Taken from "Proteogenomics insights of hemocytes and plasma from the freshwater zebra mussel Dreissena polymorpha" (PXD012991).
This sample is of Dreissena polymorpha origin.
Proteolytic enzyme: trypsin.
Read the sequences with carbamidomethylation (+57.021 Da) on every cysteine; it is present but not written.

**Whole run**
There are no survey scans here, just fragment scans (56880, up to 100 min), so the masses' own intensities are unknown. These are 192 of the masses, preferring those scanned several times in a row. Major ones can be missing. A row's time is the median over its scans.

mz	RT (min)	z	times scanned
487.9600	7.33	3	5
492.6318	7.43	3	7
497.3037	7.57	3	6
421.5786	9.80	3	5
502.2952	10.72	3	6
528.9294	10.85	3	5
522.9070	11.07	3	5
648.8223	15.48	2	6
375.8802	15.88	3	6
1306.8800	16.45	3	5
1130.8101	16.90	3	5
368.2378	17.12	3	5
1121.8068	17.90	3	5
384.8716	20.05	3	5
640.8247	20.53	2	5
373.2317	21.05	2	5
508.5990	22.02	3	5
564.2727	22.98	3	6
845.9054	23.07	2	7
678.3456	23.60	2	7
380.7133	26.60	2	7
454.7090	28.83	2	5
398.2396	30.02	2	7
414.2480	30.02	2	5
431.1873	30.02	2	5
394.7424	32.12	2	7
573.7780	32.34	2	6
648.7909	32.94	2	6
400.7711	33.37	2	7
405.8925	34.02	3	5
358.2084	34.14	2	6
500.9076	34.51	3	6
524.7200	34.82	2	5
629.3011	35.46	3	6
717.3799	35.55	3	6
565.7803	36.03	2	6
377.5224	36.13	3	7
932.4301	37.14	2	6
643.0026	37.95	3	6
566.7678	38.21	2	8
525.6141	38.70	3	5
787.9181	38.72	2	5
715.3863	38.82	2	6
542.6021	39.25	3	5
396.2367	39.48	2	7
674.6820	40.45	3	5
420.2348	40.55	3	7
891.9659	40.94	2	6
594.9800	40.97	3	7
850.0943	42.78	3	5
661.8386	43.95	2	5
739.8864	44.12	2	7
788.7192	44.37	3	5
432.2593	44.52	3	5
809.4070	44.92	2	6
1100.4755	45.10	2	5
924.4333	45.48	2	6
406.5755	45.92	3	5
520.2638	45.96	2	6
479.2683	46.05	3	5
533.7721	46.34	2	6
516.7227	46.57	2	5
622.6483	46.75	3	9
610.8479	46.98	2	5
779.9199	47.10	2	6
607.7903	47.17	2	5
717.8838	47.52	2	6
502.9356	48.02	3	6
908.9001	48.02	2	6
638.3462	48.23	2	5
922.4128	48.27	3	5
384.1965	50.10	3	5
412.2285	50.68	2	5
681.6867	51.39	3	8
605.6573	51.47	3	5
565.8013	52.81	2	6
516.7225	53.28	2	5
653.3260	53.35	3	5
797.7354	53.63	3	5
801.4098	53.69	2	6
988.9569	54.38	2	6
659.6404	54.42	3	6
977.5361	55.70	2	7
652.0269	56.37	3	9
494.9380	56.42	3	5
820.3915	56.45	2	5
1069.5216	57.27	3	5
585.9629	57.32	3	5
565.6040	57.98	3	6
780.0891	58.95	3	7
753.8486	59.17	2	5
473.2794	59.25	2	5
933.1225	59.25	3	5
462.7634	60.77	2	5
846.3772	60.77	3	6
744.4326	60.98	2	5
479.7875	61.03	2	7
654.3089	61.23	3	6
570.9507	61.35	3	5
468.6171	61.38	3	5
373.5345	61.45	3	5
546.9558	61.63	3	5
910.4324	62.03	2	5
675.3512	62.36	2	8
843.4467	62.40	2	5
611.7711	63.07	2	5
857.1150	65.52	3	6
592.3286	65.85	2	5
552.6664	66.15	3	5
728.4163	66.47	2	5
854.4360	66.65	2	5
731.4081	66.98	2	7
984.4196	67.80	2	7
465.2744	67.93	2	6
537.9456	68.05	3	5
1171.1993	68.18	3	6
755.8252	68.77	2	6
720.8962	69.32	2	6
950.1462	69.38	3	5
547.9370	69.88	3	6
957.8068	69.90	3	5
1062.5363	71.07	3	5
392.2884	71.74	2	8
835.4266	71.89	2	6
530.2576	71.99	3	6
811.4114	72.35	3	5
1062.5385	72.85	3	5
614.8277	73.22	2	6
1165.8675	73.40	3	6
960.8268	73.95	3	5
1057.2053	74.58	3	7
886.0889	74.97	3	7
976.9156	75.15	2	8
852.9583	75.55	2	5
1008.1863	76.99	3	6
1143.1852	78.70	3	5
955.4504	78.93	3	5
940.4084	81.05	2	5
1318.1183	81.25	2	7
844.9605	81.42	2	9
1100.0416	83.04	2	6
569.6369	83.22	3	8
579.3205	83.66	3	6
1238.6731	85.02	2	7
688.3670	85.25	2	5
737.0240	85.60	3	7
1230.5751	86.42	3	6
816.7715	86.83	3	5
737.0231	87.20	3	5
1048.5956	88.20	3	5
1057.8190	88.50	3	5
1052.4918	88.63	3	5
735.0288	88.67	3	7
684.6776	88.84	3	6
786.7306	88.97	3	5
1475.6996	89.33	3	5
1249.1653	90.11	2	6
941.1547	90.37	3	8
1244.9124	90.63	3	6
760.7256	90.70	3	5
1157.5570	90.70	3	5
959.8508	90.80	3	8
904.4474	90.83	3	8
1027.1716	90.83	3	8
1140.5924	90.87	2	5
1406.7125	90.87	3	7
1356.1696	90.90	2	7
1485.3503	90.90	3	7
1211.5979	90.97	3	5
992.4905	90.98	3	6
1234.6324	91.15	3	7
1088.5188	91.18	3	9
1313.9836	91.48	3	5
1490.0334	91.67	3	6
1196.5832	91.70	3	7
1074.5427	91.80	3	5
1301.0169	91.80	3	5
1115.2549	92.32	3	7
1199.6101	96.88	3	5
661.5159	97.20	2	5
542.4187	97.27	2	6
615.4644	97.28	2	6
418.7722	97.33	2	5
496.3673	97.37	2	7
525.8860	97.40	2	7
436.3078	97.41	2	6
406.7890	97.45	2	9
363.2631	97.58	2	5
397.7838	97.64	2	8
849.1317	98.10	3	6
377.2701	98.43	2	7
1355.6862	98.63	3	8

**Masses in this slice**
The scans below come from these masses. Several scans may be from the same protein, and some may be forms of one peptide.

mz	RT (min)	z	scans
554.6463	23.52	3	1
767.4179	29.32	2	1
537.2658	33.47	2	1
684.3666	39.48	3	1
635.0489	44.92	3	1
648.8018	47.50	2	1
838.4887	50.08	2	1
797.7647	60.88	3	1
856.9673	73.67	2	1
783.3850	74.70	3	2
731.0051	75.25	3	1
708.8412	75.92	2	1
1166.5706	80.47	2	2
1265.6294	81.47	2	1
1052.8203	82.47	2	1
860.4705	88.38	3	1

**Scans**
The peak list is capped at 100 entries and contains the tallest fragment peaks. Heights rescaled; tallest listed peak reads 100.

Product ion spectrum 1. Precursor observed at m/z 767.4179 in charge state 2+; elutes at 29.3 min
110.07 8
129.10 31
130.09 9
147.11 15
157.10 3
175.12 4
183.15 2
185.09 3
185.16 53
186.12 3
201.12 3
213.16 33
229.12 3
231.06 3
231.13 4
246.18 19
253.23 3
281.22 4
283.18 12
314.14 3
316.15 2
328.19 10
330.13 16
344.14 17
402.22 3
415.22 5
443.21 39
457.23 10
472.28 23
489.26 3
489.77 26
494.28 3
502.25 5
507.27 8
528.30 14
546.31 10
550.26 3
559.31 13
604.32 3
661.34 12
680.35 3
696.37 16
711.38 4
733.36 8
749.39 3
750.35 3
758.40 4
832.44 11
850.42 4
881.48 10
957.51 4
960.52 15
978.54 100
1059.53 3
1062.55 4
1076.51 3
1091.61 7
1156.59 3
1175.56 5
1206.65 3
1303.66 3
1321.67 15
Call: LVDDLPGKHSPEVK
Probability: 0.99
Source protein: glutamate dehydrogenase [NAD(P)(+)] (DPMN_024306, A0A9D4LPJ0)
Peak annotations:
H immonium 110.07
y1-H2O 129.10
y1-NH3 130.09
y1 147.11
int. SP-CO 157.10
int. SP 185.09
a2 185.16
int. GK 186.12
int. DL-CO 201.12
b2 213.16
int. DL 229.12
int. DD 231.06
y2 246.18
int. PGK 283.18
int. SPE 314.14
b3 328.19
int. VDD 330.13
int. DDL 344.14
a4 415.22
b4 443.21
y4 472.28
y9²⁺ 489.77
int. PGKHS 507.27
y10²⁺ 546.31
y5 559.31
int. PGKHSP 604.32
y12²⁺ 661.34
y6 696.37
parent-H2O²⁺ 758.40
y8 881.48
b9-H2O 957.51
y9-H2O 960.52
y9 978.54
b10 1062.55
y10 1091.61
y11 1206.65
y12-H2O 1303.66
y12 1321.67

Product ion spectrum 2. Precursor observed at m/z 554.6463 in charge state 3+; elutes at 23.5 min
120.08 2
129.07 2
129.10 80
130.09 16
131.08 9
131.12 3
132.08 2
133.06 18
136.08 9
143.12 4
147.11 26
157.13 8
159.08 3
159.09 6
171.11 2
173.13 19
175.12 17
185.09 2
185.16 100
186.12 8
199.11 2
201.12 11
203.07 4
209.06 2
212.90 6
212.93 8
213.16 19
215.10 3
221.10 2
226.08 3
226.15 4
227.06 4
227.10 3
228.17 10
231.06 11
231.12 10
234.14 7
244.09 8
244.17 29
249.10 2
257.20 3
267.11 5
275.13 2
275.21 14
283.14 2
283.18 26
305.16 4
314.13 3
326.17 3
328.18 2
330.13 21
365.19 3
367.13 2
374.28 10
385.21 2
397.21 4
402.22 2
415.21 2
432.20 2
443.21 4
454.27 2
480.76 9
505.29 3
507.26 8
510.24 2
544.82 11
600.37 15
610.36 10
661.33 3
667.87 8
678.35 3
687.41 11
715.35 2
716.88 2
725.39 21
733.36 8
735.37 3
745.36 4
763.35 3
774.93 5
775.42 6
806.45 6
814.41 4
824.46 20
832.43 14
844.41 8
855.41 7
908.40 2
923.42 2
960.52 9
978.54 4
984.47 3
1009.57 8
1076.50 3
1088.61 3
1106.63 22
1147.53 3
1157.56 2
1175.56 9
Relative to scan 1, this peptide measures about 128.10 Da heavier. Shared peaks include scan 1's b2, b3, b4 and y1. Moved by the same mass: that scan's y2 to 374.28 (y3 here), y4 to 600.37 (y5 here), y5 to 687.41 (y6 here), y6 to 824.46 (y7 here), y8 to 1009.57 (y9 here).
Call: LVDDLPGKHSPEVKK
Probability: 0.99
Source protein: glutamate dehydrogenase [NAD(P)(+)] (DPMN_024306, A0A9D4LPJ0)
Peak annotations:
y1-H2O 129.10
y1-NH3 130.09
y1 147.11
a2 185.16
b2 213.16
y2-H2O 257.20
y2 275.21
int. PGK 283.18
int. SPE 314.13
int. DLP 326.17
b3 328.18
int. VDD 330.13
y3 374.28
a4 415.21
b4 443.21
int. PEVK 454.27
y9²⁺ 505.29
int. PGKHS 507.26
y10-H2O²⁺ 544.82
y5 600.37
y11²⁺ 610.36
y12²⁺ 667.87
y6 687.41
y13-NH3²⁺ 716.88
y13²⁺ 725.39
y14²⁺ 774.93
y7-H2O 806.45
y7 824.46
y9 1009.57
y10-H2O 1088.61
y10 1106.63

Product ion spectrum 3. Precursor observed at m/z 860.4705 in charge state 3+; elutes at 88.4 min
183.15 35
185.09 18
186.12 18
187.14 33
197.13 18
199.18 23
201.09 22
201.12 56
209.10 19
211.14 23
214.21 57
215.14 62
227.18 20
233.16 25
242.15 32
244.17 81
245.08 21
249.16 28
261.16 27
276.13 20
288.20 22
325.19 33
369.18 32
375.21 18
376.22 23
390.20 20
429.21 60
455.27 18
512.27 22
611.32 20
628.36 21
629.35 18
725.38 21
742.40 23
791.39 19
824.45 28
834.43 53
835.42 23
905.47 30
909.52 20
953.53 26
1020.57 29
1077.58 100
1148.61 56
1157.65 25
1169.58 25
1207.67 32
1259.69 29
Call: VAESILWELFLQAGPVVNVHMPK selected as M+2
Probability: 0.90
Source protein: Splicing factor 3B subunit 4 (DPMN_129221, A0A9D4H2C2)
Peak annotations:
y2 244.17
int. AGPV 325.19
b4-H2O 369.18
y3 375.21
int. ELF 390.20
int. LWE 429.21
y4 512.27
y5 611.32
y6 725.38
y7 824.45
y9 1020.57
y10 1077.58
y11 1148.61

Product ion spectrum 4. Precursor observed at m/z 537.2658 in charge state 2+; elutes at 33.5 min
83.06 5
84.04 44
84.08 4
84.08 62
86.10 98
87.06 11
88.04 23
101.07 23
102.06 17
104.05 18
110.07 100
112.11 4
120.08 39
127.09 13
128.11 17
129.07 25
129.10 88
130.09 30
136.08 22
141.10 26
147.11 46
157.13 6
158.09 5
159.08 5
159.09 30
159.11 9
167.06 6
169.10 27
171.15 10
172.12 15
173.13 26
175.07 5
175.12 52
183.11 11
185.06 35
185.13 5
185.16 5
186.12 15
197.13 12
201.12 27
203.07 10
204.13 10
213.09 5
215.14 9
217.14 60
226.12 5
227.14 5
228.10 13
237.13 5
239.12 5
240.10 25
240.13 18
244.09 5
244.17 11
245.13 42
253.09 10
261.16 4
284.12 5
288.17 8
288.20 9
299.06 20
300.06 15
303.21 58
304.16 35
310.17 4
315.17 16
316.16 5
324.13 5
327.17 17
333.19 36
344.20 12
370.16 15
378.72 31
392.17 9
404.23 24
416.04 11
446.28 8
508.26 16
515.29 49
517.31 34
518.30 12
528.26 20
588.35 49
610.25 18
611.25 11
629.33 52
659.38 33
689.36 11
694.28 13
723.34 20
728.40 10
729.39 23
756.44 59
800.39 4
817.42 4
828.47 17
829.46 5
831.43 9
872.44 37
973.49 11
Call: DSDPAALSAAR
Probability: 0.99
Source protein: Thymus-specific serine protease (DPMN_171777, A0A9D4E1T4)
Peak annotations:
L/I immonium 86.10
a1 88.04
y1-NH3 158.09
a2 175.07
y1 175.12
b2-H2O 185.06
b2 203.07
int. PAA 240.13
int. DPA 284.12
y8²⁺ 378.72
y4 404.23
y5 517.31
parent-H2O²⁺ 528.26
y6 588.35
y7 659.38
y8 756.44

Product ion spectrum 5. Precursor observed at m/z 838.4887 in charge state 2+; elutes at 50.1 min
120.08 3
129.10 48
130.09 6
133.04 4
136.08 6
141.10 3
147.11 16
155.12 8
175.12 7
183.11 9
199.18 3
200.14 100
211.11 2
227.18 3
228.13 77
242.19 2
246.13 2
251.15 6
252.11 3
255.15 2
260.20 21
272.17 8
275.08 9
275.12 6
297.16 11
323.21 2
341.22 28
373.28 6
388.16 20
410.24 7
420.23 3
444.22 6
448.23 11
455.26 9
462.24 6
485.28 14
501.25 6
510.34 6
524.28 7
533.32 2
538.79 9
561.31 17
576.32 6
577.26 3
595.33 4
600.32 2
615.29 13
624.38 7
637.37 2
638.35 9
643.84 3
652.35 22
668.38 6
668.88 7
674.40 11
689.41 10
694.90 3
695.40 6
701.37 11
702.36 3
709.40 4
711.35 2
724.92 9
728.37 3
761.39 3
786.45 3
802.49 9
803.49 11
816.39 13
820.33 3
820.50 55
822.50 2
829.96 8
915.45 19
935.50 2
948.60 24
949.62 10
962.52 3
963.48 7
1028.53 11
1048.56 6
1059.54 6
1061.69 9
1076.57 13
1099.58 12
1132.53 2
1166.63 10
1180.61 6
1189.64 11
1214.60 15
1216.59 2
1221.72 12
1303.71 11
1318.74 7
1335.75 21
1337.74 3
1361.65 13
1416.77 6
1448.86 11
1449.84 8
Call: NILNCIKPVNHIIK
Probability: 0.99
Source protein: glutamate dehydrogenase [NAD(P)(+)] (DPMN_024306, A0A9D4LPJ0)
Peak annotations:
y1-H2O 129.10
y1-NH3 130.09
C(cam) immonium 133.04
y1 147.11
int. IL-CO 199.18
a2 200.14
b2-NH3 211.11
int. IL 227.18
b2 228.13
y2-H2O 242.19
int. HI 251.15
int. NH 252.11
y2 260.20
int. NC 275.08
b3-H2O 323.21
b3 341.22
y3 373.28
int. LNC 388.16
b7-NH3²⁺ 420.23
int. PVNH 448.23
b4 455.26
int. ILNC 501.25
y4 510.34
int. PVNHI 561.31
b5 615.29
y5 624.38
b11-NH3²⁺ 643.84
b11²⁺ 652.35
y11²⁺ 668.38
y11²⁺ 13C 668.88
int. PVNHII 674.40
b6-NH3 711.35
y12²⁺ 724.92
b6 728.37
y7-NH3 803.49
y7 820.50
y8 948.60
y9 1061.69
b10 1166.63
y10 1221.72
b11 1303.71
y11-NH3 1318.74
y11 1335.75
b12 1416.77
y12 1448.86

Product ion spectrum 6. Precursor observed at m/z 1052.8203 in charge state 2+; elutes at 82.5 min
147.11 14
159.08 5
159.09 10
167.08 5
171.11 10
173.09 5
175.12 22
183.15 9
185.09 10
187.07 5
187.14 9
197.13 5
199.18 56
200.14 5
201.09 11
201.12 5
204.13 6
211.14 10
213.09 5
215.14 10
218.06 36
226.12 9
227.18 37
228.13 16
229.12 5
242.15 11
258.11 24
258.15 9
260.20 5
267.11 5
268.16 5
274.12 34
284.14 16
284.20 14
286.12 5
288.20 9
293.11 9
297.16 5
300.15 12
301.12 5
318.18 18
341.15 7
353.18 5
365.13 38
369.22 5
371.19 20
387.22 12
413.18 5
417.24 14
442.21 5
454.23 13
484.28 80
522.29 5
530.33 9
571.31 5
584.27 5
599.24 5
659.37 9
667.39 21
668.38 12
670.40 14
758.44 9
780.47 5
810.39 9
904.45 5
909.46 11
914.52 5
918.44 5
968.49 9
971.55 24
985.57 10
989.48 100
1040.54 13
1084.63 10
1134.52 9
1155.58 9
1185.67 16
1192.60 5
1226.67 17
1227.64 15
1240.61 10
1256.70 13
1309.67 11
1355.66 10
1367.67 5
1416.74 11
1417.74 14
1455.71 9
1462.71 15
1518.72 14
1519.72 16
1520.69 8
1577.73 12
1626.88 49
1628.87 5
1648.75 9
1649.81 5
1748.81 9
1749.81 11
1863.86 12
Call: no reliable match

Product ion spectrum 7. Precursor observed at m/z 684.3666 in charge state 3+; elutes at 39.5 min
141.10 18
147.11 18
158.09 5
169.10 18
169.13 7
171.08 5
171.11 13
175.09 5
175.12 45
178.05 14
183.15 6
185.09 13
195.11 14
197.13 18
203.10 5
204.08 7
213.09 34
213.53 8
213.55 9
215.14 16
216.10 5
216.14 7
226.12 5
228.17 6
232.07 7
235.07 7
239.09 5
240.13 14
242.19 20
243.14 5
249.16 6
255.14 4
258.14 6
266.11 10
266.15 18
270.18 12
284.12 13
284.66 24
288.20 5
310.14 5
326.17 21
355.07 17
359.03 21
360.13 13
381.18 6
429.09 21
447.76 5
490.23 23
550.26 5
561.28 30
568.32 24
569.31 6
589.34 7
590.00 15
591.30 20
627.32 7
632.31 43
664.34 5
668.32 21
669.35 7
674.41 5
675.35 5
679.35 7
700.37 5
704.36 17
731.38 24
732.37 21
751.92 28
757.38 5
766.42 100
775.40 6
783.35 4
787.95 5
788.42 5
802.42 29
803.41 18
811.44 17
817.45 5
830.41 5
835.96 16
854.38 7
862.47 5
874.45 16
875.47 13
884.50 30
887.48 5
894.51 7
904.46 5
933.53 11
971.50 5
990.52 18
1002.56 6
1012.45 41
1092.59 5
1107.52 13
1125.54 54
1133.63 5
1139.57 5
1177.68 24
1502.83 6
Call: APDPPAPVEPSVKPTPPAQR
Probability: 0.99
Source protein: Katanin p80 WD40 repeat-containing subunit B1 (KATNB1, A0A9D4E742)
Peak annotations:
a2 141.10
y1-NH3 158.09
b2 169.10
y1 175.12
b3-H2O 266.11
int. PPA 266.15
b3 284.12
y5²⁺ 284.66
int. PDP 310.14
int. PVE 326.17
b4 381.18
y8²⁺ 447.76
y5 568.32
y11²⁺ 589.34
y17³⁺ 590.00
y14²⁺ 751.92
y7 766.42
y16²⁺ 835.96
b9 874.45
y17²⁺ 884.50
y8 894.51
b10 971.50
y19²⁺ 990.52
b12-H2O 1139.57
y11 1177.68
y14 1502.83

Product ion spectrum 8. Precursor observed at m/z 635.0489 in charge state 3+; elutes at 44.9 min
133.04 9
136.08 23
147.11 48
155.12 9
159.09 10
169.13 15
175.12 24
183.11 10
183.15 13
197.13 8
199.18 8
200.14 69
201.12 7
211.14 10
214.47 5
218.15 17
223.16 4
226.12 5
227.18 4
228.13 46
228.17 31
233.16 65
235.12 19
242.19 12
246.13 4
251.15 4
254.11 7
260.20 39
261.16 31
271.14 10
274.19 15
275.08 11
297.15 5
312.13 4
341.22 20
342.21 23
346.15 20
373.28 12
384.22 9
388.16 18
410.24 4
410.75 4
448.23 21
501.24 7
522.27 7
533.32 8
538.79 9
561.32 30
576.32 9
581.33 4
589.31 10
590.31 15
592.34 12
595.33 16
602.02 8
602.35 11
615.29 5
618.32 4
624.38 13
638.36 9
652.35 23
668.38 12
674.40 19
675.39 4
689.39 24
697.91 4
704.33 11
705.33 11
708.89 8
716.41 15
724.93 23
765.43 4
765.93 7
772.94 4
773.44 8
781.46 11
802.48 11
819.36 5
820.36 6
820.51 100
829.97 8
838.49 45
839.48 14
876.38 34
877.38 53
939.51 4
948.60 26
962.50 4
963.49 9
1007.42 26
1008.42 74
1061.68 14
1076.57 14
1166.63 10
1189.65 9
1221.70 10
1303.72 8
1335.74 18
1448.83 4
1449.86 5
Compared with scan 5, the neutral mass is about 227.16 Da heavier. Recurring here: scan 5's y5, y7, y8, y9, y10, y11, y11²⁺ and y12²⁺. Moved by the same mass, divided by the ion's charge: scan 5's b11²⁺ to 765.93 (b13²⁺ here).
Call: VKNILNCIKPVNHIIK
Probability: 0.99
Source protein: glutamate dehydrogenase [NAD(P)(+)] (DPMN_024306, A0A9D4LPJ0)
Peak annotations:
C(cam) immonium 133.04
y1 147.11
b2-NH3 211.14
b2 228.17
y2-H2O 242.19
y2 260.20
int. NIL 341.22
b3 342.21
y3 373.28
int. LNC 388.16
y7²⁺ 410.75
int. PVNH 448.23
int. ILNC 501.24
b9-H2O²⁺ 533.32
int. PVNHI 561.32
y15³⁺ 602.02
y15³⁺ 13C 602.35
y5 624.38
y11²⁺ 668.38
int. PVNHII 674.40
y12-NH3²⁺ 716.41
y12²⁺ 724.93
b13²⁺ 765.93
y13²⁺ 781.46
y7 820.51
y14-NH3²⁺ 829.97
y14²⁺ 838.49
y8 948.60
y9 1061.68
y10 1221.70
y11 1335.74
y12 1448.83

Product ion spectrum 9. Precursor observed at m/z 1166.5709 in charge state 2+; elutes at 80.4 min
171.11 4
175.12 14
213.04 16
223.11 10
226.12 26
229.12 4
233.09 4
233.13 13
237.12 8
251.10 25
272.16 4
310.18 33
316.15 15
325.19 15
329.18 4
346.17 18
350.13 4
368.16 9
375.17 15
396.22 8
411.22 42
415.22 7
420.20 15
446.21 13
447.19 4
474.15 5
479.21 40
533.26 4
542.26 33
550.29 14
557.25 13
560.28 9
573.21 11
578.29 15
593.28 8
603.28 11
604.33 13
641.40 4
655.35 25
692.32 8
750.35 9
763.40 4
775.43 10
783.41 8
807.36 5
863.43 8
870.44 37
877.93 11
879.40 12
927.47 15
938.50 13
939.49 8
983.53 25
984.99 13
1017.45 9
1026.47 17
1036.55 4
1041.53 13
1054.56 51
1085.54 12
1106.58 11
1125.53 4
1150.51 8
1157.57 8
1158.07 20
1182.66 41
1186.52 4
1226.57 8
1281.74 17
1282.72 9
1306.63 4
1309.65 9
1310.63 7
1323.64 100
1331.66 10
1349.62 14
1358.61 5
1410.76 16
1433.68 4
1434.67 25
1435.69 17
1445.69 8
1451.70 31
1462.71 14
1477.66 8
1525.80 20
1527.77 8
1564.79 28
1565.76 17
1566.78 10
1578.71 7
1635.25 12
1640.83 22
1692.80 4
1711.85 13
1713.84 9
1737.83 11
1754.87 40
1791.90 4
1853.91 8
Call: YSLDVNDDEVKALSQLMTYK
Probability: 0.99
Source protein: glutamate dehydrogenase [NAD(P)(+)] (DPMN_024306, A0A9D4LPJ0)
Peak annotations:
a2 223.11
int. LD 229.12
b2-H2O 233.09
b2 251.10
y2 310.18
int. SLD 316.15
int. LSQ 329.18
b3-H2O 346.17
y3 411.22
int. SLDV 415.22
int. NDDE 474.15
b4 479.21
y4 542.26
a5 550.29
b5-H2O 560.28
b5 578.29
y5 655.35
b6 692.32
y13²⁺ 763.40
y6 783.41
b7 807.36
y7 870.44
y15²⁺ 877.93
y16²⁺ 927.47
y8 983.53
y17²⁺ 984.99
y9-H2O 1036.55
y18²⁺ 1041.53
y9 1054.56
b10 1150.51
parent-H2O²⁺ 1157.57
parent-NH3²⁺ 1158.07
y10 1182.66
y11 1281.74
b12 1349.62
y12 1410.76
b13-NH3 1445.69
b13 1462.71
y13 1525.80
y14 1640.83
y15-NH3 1737.83
y15 1754.87
y16 1853.91
Another precursor seems to contribute: LGTEGYFIQPTVFSGVTDNMR [z=2] - b2 171.11, y1 175.12, b3 272.16, y3 420.20, y8 879.40, y9 1026.47, y10 1125.53, y12 1323.64, y13 1451.70, y14 1564.79, y15 1711.85

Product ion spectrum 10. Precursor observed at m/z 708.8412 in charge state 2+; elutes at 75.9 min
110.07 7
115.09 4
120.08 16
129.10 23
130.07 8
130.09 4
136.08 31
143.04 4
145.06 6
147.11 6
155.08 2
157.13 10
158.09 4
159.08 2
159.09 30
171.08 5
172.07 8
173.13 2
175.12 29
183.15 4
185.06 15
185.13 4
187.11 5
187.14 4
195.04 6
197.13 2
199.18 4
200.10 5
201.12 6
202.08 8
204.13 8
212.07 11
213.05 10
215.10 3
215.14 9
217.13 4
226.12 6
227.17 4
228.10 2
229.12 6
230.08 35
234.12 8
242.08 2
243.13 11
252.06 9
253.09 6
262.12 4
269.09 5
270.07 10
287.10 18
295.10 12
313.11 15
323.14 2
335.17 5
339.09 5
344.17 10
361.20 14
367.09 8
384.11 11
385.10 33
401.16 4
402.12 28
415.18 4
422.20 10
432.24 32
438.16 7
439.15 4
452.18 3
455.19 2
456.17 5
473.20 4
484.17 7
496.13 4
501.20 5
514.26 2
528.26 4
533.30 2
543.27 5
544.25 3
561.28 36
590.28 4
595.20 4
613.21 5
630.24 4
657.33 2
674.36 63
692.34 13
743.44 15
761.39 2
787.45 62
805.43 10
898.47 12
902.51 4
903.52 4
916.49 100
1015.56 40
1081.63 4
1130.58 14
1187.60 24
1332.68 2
Call: DNGDVEIIEAWR
Probability: 0.99
Source protein: glutamate dehydrogenase [NAD(P)(+)] (DPMN_024306, A0A9D4LPJ0)
Peak annotations:
y1-NH3 158.09
W immonium 159.09
int. NG 172.07
y1 175.12
int. DV-CO 187.11
int. II-CO 199.18
int. VE-CO 201.12
a2 202.08
b2-H2O 212.07
b2-NH3 213.05
int. DV 215.10
int. EI-CO 215.14
int. II 227.17
int. VE 229.12
b2 230.08
int. EI 243.13
b3-H2O 269.09
b3-NH3 270.07
b3 287.10
y2-NH3 344.17
y2 361.20
b4-H2O 384.11
b4-NH3 385.10
int. GDVE 401.16
b4 402.12
y3 432.24
a5 473.20
b5-NH3 484.17
b5 501.20
y4-H2O 543.27
y4-NH3 544.25
y4 561.28
b6-NH3 613.21
b6 630.24
y5-NH3 657.33
y5 674.36
y6 787.45
y7-H2O 898.47
y7 916.49
y8 1015.56
y9 1130.58
y10 1187.60

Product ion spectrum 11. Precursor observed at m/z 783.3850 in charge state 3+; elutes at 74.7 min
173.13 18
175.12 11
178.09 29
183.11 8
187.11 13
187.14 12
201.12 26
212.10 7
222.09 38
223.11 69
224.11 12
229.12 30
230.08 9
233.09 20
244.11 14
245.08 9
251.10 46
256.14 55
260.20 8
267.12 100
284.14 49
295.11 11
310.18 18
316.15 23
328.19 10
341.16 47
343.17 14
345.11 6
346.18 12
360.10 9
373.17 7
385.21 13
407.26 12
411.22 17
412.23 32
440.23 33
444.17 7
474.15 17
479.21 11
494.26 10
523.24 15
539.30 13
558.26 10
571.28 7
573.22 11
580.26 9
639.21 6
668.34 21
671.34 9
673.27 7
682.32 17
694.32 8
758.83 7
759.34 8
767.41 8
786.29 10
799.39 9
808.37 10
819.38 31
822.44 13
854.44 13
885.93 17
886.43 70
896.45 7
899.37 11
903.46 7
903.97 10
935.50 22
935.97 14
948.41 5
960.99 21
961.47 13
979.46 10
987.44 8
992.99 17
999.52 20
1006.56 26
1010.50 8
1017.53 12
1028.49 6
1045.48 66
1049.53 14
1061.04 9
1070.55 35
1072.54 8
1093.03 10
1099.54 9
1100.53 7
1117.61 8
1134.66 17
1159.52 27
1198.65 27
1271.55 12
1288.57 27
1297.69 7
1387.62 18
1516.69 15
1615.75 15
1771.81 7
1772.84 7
Compared with scan 9, the neutral mass is about 16.01 Da heavier. The peaks in common include scan 9's b2, b4, y2 and y3. Shifted by that mass: that scan's y4 to 558.26, y5 to 671.34, y7 to 886.43, y8 to 999.52, y9 to 1070.55.
Call: YSLDVNDDEVKALSQLM[Oxidation]TYK
Probability: 0.99
Source protein: glutamate dehydrogenase [NAD(P)(+)] (DPMN_024306, A0A9D4LPJ0)
Peak annotations:
a2 223.11
b2-H2O 233.09
b2 251.10
y2 310.18
int. SLD 316.15
int. LDV 328.19
b3-H2O 346.18
int. DDE 360.10
y3 411.22
int. DVND 444.17
int. NDDE 474.15
b4 479.21
y4-CH4SO 494.26
y4 558.26
y5 671.34
y6 799.39
y7-CH4SO 822.44
y15²⁺ 885.93
y7 886.43
y17²⁺ 992.99
y8 999.52
y9-CH4SO 1006.56
y18²⁺ 1049.53
y19-CH4SO²⁺ 1061.04
y9 1070.55
y19²⁺ 1093.03
y10-CH4SO 1134.66
y10 1198.65
Another precursor seems to contribute: MYPWGVVEVENPEHCDFIK [z=3] - y2 260.20, b2 295.11, y3 407.26, y5 682.32, y6 819.38, y8 1045.48, y9 1159.52, y10 1288.57, y11 1387.62, y13 1615.75

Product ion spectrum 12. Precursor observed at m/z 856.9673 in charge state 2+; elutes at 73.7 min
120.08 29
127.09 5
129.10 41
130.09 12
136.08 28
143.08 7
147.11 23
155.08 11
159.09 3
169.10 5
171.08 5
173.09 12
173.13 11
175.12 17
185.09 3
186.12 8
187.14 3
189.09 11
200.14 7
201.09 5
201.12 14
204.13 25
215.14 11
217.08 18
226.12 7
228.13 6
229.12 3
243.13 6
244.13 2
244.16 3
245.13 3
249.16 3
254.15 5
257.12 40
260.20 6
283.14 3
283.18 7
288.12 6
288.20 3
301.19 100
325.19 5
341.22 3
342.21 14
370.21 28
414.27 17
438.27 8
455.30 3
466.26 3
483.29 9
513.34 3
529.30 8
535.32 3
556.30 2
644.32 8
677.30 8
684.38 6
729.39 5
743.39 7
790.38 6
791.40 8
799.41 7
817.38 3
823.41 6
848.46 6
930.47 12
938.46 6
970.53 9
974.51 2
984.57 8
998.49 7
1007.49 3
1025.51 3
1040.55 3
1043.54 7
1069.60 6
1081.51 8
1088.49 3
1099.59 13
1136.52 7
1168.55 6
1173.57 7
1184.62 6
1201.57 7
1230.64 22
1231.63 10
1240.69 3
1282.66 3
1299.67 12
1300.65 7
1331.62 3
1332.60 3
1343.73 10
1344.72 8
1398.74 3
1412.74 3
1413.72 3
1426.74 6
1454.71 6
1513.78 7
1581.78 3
Call: AANLLMN[Deamidated]KLVDDLPGK
Probability: 0.99
Source protein: glutamate dehydrogenase [NAD(P)(+)] (DPMN_024306, A0A9D4LPJ0)
Peak annotations:
int. PG-CO 127.09
y1-H2O 129.10
y1-NH3 130.09
b2 143.08
y1 147.11
int. PG 155.08
y2-H2O 186.12
int. NL-CO 200.14
int. DL-CO 201.12
y2 204.13
int. NL 228.13
int. DL 229.12
int. N[Deamidated]K 244.13
int. LM 245.13
b3 257.12
y3-H2O 283.18
y3 301.19
int. NLL 341.22
a4 342.21
b4 370.21
y4 414.27
a5 455.30
b5-NH3 466.26
b5 483.29
y5 529.30
y6 644.32
y7 743.39
parent-NH3²⁺ 848.46
b9 970.53
y9 984.57
b10 1069.60
y10 1099.59
b11 1184.62
y11 1230.64
b12 1299.67
y12 1343.73
b13 1412.74

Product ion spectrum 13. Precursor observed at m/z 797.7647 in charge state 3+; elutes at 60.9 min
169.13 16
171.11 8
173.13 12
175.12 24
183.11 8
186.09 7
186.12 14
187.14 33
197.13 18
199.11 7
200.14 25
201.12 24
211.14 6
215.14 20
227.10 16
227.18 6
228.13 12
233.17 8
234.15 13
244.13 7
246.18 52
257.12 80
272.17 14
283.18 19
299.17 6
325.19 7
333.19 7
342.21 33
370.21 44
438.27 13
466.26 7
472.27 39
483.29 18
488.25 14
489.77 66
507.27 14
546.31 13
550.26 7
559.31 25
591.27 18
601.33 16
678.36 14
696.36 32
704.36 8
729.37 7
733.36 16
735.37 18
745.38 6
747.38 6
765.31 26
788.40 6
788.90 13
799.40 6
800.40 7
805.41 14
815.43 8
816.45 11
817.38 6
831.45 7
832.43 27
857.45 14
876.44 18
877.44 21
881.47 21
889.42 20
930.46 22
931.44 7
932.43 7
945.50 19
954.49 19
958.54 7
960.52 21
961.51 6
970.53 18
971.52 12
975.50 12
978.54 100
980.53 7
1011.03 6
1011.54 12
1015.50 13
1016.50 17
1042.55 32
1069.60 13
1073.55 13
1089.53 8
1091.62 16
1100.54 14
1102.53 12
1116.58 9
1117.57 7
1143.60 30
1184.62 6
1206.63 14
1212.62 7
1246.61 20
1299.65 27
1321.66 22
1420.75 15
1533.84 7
Call: AANLLMN[Deamidated]KLVDDLPGKHSPEVK selected as M+1
Probability: 0.90
Source protein: glutamate dehydrogenase [NAD(P)(+)] (DPMN_024306, A0A9D4LPJ0)
Peak annotations:
int. AN 186.09
int. GK 186.12
int. PE-CO 199.11
int. NL-CO 200.14
int. LP 211.14
int. PE 227.10
int. LL 227.18
int. NL 228.13
int. N[Deamidated]K 244.13
y2 246.18
b3 257.12
int. PGK 283.18
int. ANL 299.17
a4 342.21
b4 370.21
b5-NH3 466.26
y4 472.27
b5 483.29
int. LMN[Deamidated]K 488.25
y9²⁺ 489.77
int. PGKHS 507.27
y10²⁺ 546.31
y5 559.31
y6-H2O 678.36
y6 696.36
b7 729.37
y15²⁺ 831.45
b8 857.45
y8 881.47
y17-H2O²⁺ 945.50
y17²⁺ 954.49
y9-H2O 960.52
y9-NH3 961.51
b9 970.53
y9 978.54
y18²⁺ 1011.03
y18²⁺ 13C 1011.54
b10 1069.60
y10 1091.62
b11 1184.62
y11 1206.63
b12 1299.65
y12 1321.66
y13 1420.75
y14 1533.84

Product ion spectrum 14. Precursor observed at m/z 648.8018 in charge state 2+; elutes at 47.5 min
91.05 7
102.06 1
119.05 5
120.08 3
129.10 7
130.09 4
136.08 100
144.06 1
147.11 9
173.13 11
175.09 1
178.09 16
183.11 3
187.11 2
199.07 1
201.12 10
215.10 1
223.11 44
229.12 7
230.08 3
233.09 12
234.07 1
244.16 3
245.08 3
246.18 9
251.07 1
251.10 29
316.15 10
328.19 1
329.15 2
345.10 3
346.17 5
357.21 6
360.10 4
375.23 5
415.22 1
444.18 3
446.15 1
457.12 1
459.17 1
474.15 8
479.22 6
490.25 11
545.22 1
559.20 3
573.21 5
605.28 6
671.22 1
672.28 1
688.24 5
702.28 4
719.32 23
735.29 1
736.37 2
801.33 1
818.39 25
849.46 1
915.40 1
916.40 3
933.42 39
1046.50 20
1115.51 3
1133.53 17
Relative to scan 9, this peptide measures about 1035.54 Da lighter. The peaks in common include scan 9's b2 and b4. Moved by the same mass: that scan's y10 to 147.11 (y1 here), y12 to 375.23 (y3 here), y13 to 490.25 (y4 here), y15 to 719.32 (y6 here), y16 to 818.39 (y7 here).
Call: YSLDVNDDEVK
Probability: 0.99
Source protein: glutamate dehydrogenase [NAD(P)(+)] (DPMN_024306, A0A9D4LPJ0)
Peak annotations:
E immonium 102.06
y1-H2O 129.10
y1-NH3 130.09
Y immonium 136.08
y1 147.11
int. SL-CO 173.13
int. SL-H2O 183.11
int. DV-CO 187.11
int. SL 201.12
int. DV 215.10
a2 223.11
int. LD 229.12
int. ND 230.08
b2-H2O 233.09
int. DE 245.08
y2 246.18
b2 251.10
int. SLD 316.15
int. LDV 328.19
int. DVN 329.15
int. NDD 345.10
b3-H2O 346.17
y3-H2O 357.21
int. DDE 360.10
y3 375.23
int. SLDV 415.22
int. DDEV 459.17
int. NDDE 474.15
b4 479.22
y4 490.25
y5 605.28
y6 719.32
y7 818.39
y8 933.42
y9 1046.50
y10-H2O 1115.51
y10 1133.53

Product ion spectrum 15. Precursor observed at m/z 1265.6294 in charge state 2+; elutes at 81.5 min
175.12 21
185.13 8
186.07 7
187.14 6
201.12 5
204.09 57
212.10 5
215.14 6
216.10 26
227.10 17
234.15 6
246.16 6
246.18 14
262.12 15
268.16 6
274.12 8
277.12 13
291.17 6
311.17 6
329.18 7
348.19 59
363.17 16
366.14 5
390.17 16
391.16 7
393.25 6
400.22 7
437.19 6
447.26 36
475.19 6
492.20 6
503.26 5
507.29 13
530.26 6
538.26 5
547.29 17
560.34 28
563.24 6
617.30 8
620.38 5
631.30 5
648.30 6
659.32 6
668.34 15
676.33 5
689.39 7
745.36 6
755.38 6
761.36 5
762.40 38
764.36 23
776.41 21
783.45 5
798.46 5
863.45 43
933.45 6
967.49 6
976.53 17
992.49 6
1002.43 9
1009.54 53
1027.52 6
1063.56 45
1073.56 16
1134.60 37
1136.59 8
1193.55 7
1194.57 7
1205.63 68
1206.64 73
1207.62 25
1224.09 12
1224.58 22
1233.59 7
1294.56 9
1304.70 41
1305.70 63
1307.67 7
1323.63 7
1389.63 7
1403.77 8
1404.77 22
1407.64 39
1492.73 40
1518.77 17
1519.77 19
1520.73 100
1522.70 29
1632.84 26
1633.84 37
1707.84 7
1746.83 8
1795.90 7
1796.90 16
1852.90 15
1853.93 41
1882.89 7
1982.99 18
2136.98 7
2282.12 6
Call: AITNFEGYNDVVAASLSSELVGGSK selected as M+2
Probability: 0.90
Competing matches: AITNFEGYN[Deamidated]DVVAASLSSELVGGSK selected as M+1, probability 0.10
Source protein: Thymus-specific serine protease (DPMN_171777, A0A9D4E1T4)
Peak annotations (top candidate):
b2 185.13
y2 234.15
b3-H2O 268.16
y3 291.17
int. ITN-H2O 311.17
int. ITN 329.18
y4 348.19
int. TNF 363.17
int. NFE 391.16
b4 400.22
y5 447.26
b5-NH3 530.26
b5 547.29
y6 560.34
b6 676.33
y7 689.39
y8 776.41
y9 863.45
y10 976.53
y11 1063.56
y12 1134.60
y13 1205.63
y13 13C 1206.64
y14 1304.70
y14 13C 1305.70
b12 1323.63
y15 1403.77
y15 13C 1404.77
y16 1518.77
y16 13C 1519.77
y17 1632.84
y17 13C 1633.84
y18 1795.90
y18 13C 1796.90
y19 1852.90

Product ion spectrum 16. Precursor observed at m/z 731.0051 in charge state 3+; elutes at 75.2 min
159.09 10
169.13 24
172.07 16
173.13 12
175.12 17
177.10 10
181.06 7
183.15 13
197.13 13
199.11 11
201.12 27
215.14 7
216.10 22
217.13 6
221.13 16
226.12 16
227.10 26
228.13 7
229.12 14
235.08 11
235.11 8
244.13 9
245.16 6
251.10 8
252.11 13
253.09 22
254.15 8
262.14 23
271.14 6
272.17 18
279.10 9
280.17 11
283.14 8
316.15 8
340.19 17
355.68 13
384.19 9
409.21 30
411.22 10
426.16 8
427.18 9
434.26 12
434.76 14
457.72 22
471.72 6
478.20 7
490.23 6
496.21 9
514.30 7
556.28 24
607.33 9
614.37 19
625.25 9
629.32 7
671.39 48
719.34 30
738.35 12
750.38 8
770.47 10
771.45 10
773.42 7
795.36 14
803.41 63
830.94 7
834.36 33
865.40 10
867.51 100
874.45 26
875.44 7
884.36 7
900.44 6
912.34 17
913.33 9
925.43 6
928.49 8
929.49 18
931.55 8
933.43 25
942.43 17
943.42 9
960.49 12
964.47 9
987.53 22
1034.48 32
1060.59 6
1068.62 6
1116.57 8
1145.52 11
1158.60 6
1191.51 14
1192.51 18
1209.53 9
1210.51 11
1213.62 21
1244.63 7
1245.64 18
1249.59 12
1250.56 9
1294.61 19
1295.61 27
Call: HDKDELGFSQTVDYFFDK
Probability: 0.99
Source protein: glutamate dehydrogenase [NAD(P)(+)] (DPMN_024306, A0A9D4LPJ0)
Peak annotations:
b2-H2O 235.08
y2-H2O 244.13
b2 253.09
y2 262.14
int. TVD 316.15
y3 409.21
b8²⁺ 471.72
b4-H2O 478.20
b4 496.21
y4 556.28
b5 625.25
y5 719.34
b6 738.35
b7 795.36
y6 834.36
y7 933.43
b8 942.43
y8 1034.48
y9-NH3 1145.52
y10 1249.59

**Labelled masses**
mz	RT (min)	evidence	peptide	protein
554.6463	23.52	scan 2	LVDDLPGKHSPEVKK	glutamate dehydrogenase [NAD(P)(+)] (A0A9D4LPJ0)
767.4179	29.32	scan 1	LVDDLPGKHSPEVK	glutamate dehydrogenase [NAD(P)(+)] (A0A9D4LPJ0)
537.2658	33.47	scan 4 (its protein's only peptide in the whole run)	DSDPAALSAAR	Thymus-specific serine protease (A0A9D4E1T4) (rests on one peptide)
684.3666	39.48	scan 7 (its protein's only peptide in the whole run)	APDPPAPVEPSVKPTPPAQR	KATNB1 (rests on one peptide)
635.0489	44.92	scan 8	VKNILNCIKPVNHIIK	glutamate dehydrogenase [NAD(P)(+)] (A0A9D4LPJ0)
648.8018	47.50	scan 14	YSLDVNDDEVK	glutamate dehydrogenase [NAD(P)(+)] (A0A9D4LPJ0)
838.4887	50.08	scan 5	NILNCIKPVNHIIK	glutamate dehydrogenase [NAD(P)(+)] (A0A9D4LPJ0)
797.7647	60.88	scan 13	AANLLMN[Deamidated]KLVDDLPGKHSPEVK selected as M+1	glutamate dehydrogenase [NAD(P)(+)] (A0A9D4LPJ0)
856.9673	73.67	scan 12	AANLLMN[Deamidated]KLVDDLPGK	glutamate dehydrogenase [NAD(P)(+)] (A0A9D4LPJ0)
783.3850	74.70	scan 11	YSLDVNDDEVKALSQLM[Oxidation]TYK	glutamate dehydrogenase [NAD(P)(+)] (A0A9D4LPJ0)
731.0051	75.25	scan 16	HDKDELGFSQTVDYFFDK	glutamate dehydrogenase [NAD(P)(+)] (A0A9D4LPJ0)
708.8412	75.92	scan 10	DNGDVEIIEAWR	glutamate dehydrogenase [NAD(P)(+)] (A0A9D4LPJ0)
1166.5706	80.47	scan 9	YSLDVNDDEVKALSQLMTYK	glutamate dehydrogenase [NAD(P)(+)] (A0A9D4LPJ0)
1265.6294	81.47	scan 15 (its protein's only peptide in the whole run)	AITNFEGYNDVVAASLSSELVGGSK selected as M+2	Thymus-specific serine protease (A0A9D4E1T4) (rests on one peptide)
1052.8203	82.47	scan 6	no label	-
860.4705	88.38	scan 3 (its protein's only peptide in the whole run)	VAESILWELFLQAGPVVNVHMPK selected as M+2	Splicing factor 3B subunit 4 (A0A9D4H2C2) (rests on one peptide)

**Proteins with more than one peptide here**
- Scans 1, 2, 5, 8, 9, 10, 11, 12, 13, 14 and 16: 10 peptides of glutamate dehydrogenase [NAD(P)(+)] (DPMN_024306, A0A9D4LPJ0). These scans cover residues 44-84, 87-102, 110-121 and 137-156 of its 543 residues.
- Scans 4 and 15: 2 peptides of Thymus-specific serine protease (DPMN_171777, A0A9D4E1T4). These scans cover residues 196-220 and 459-469 of its 488 residues.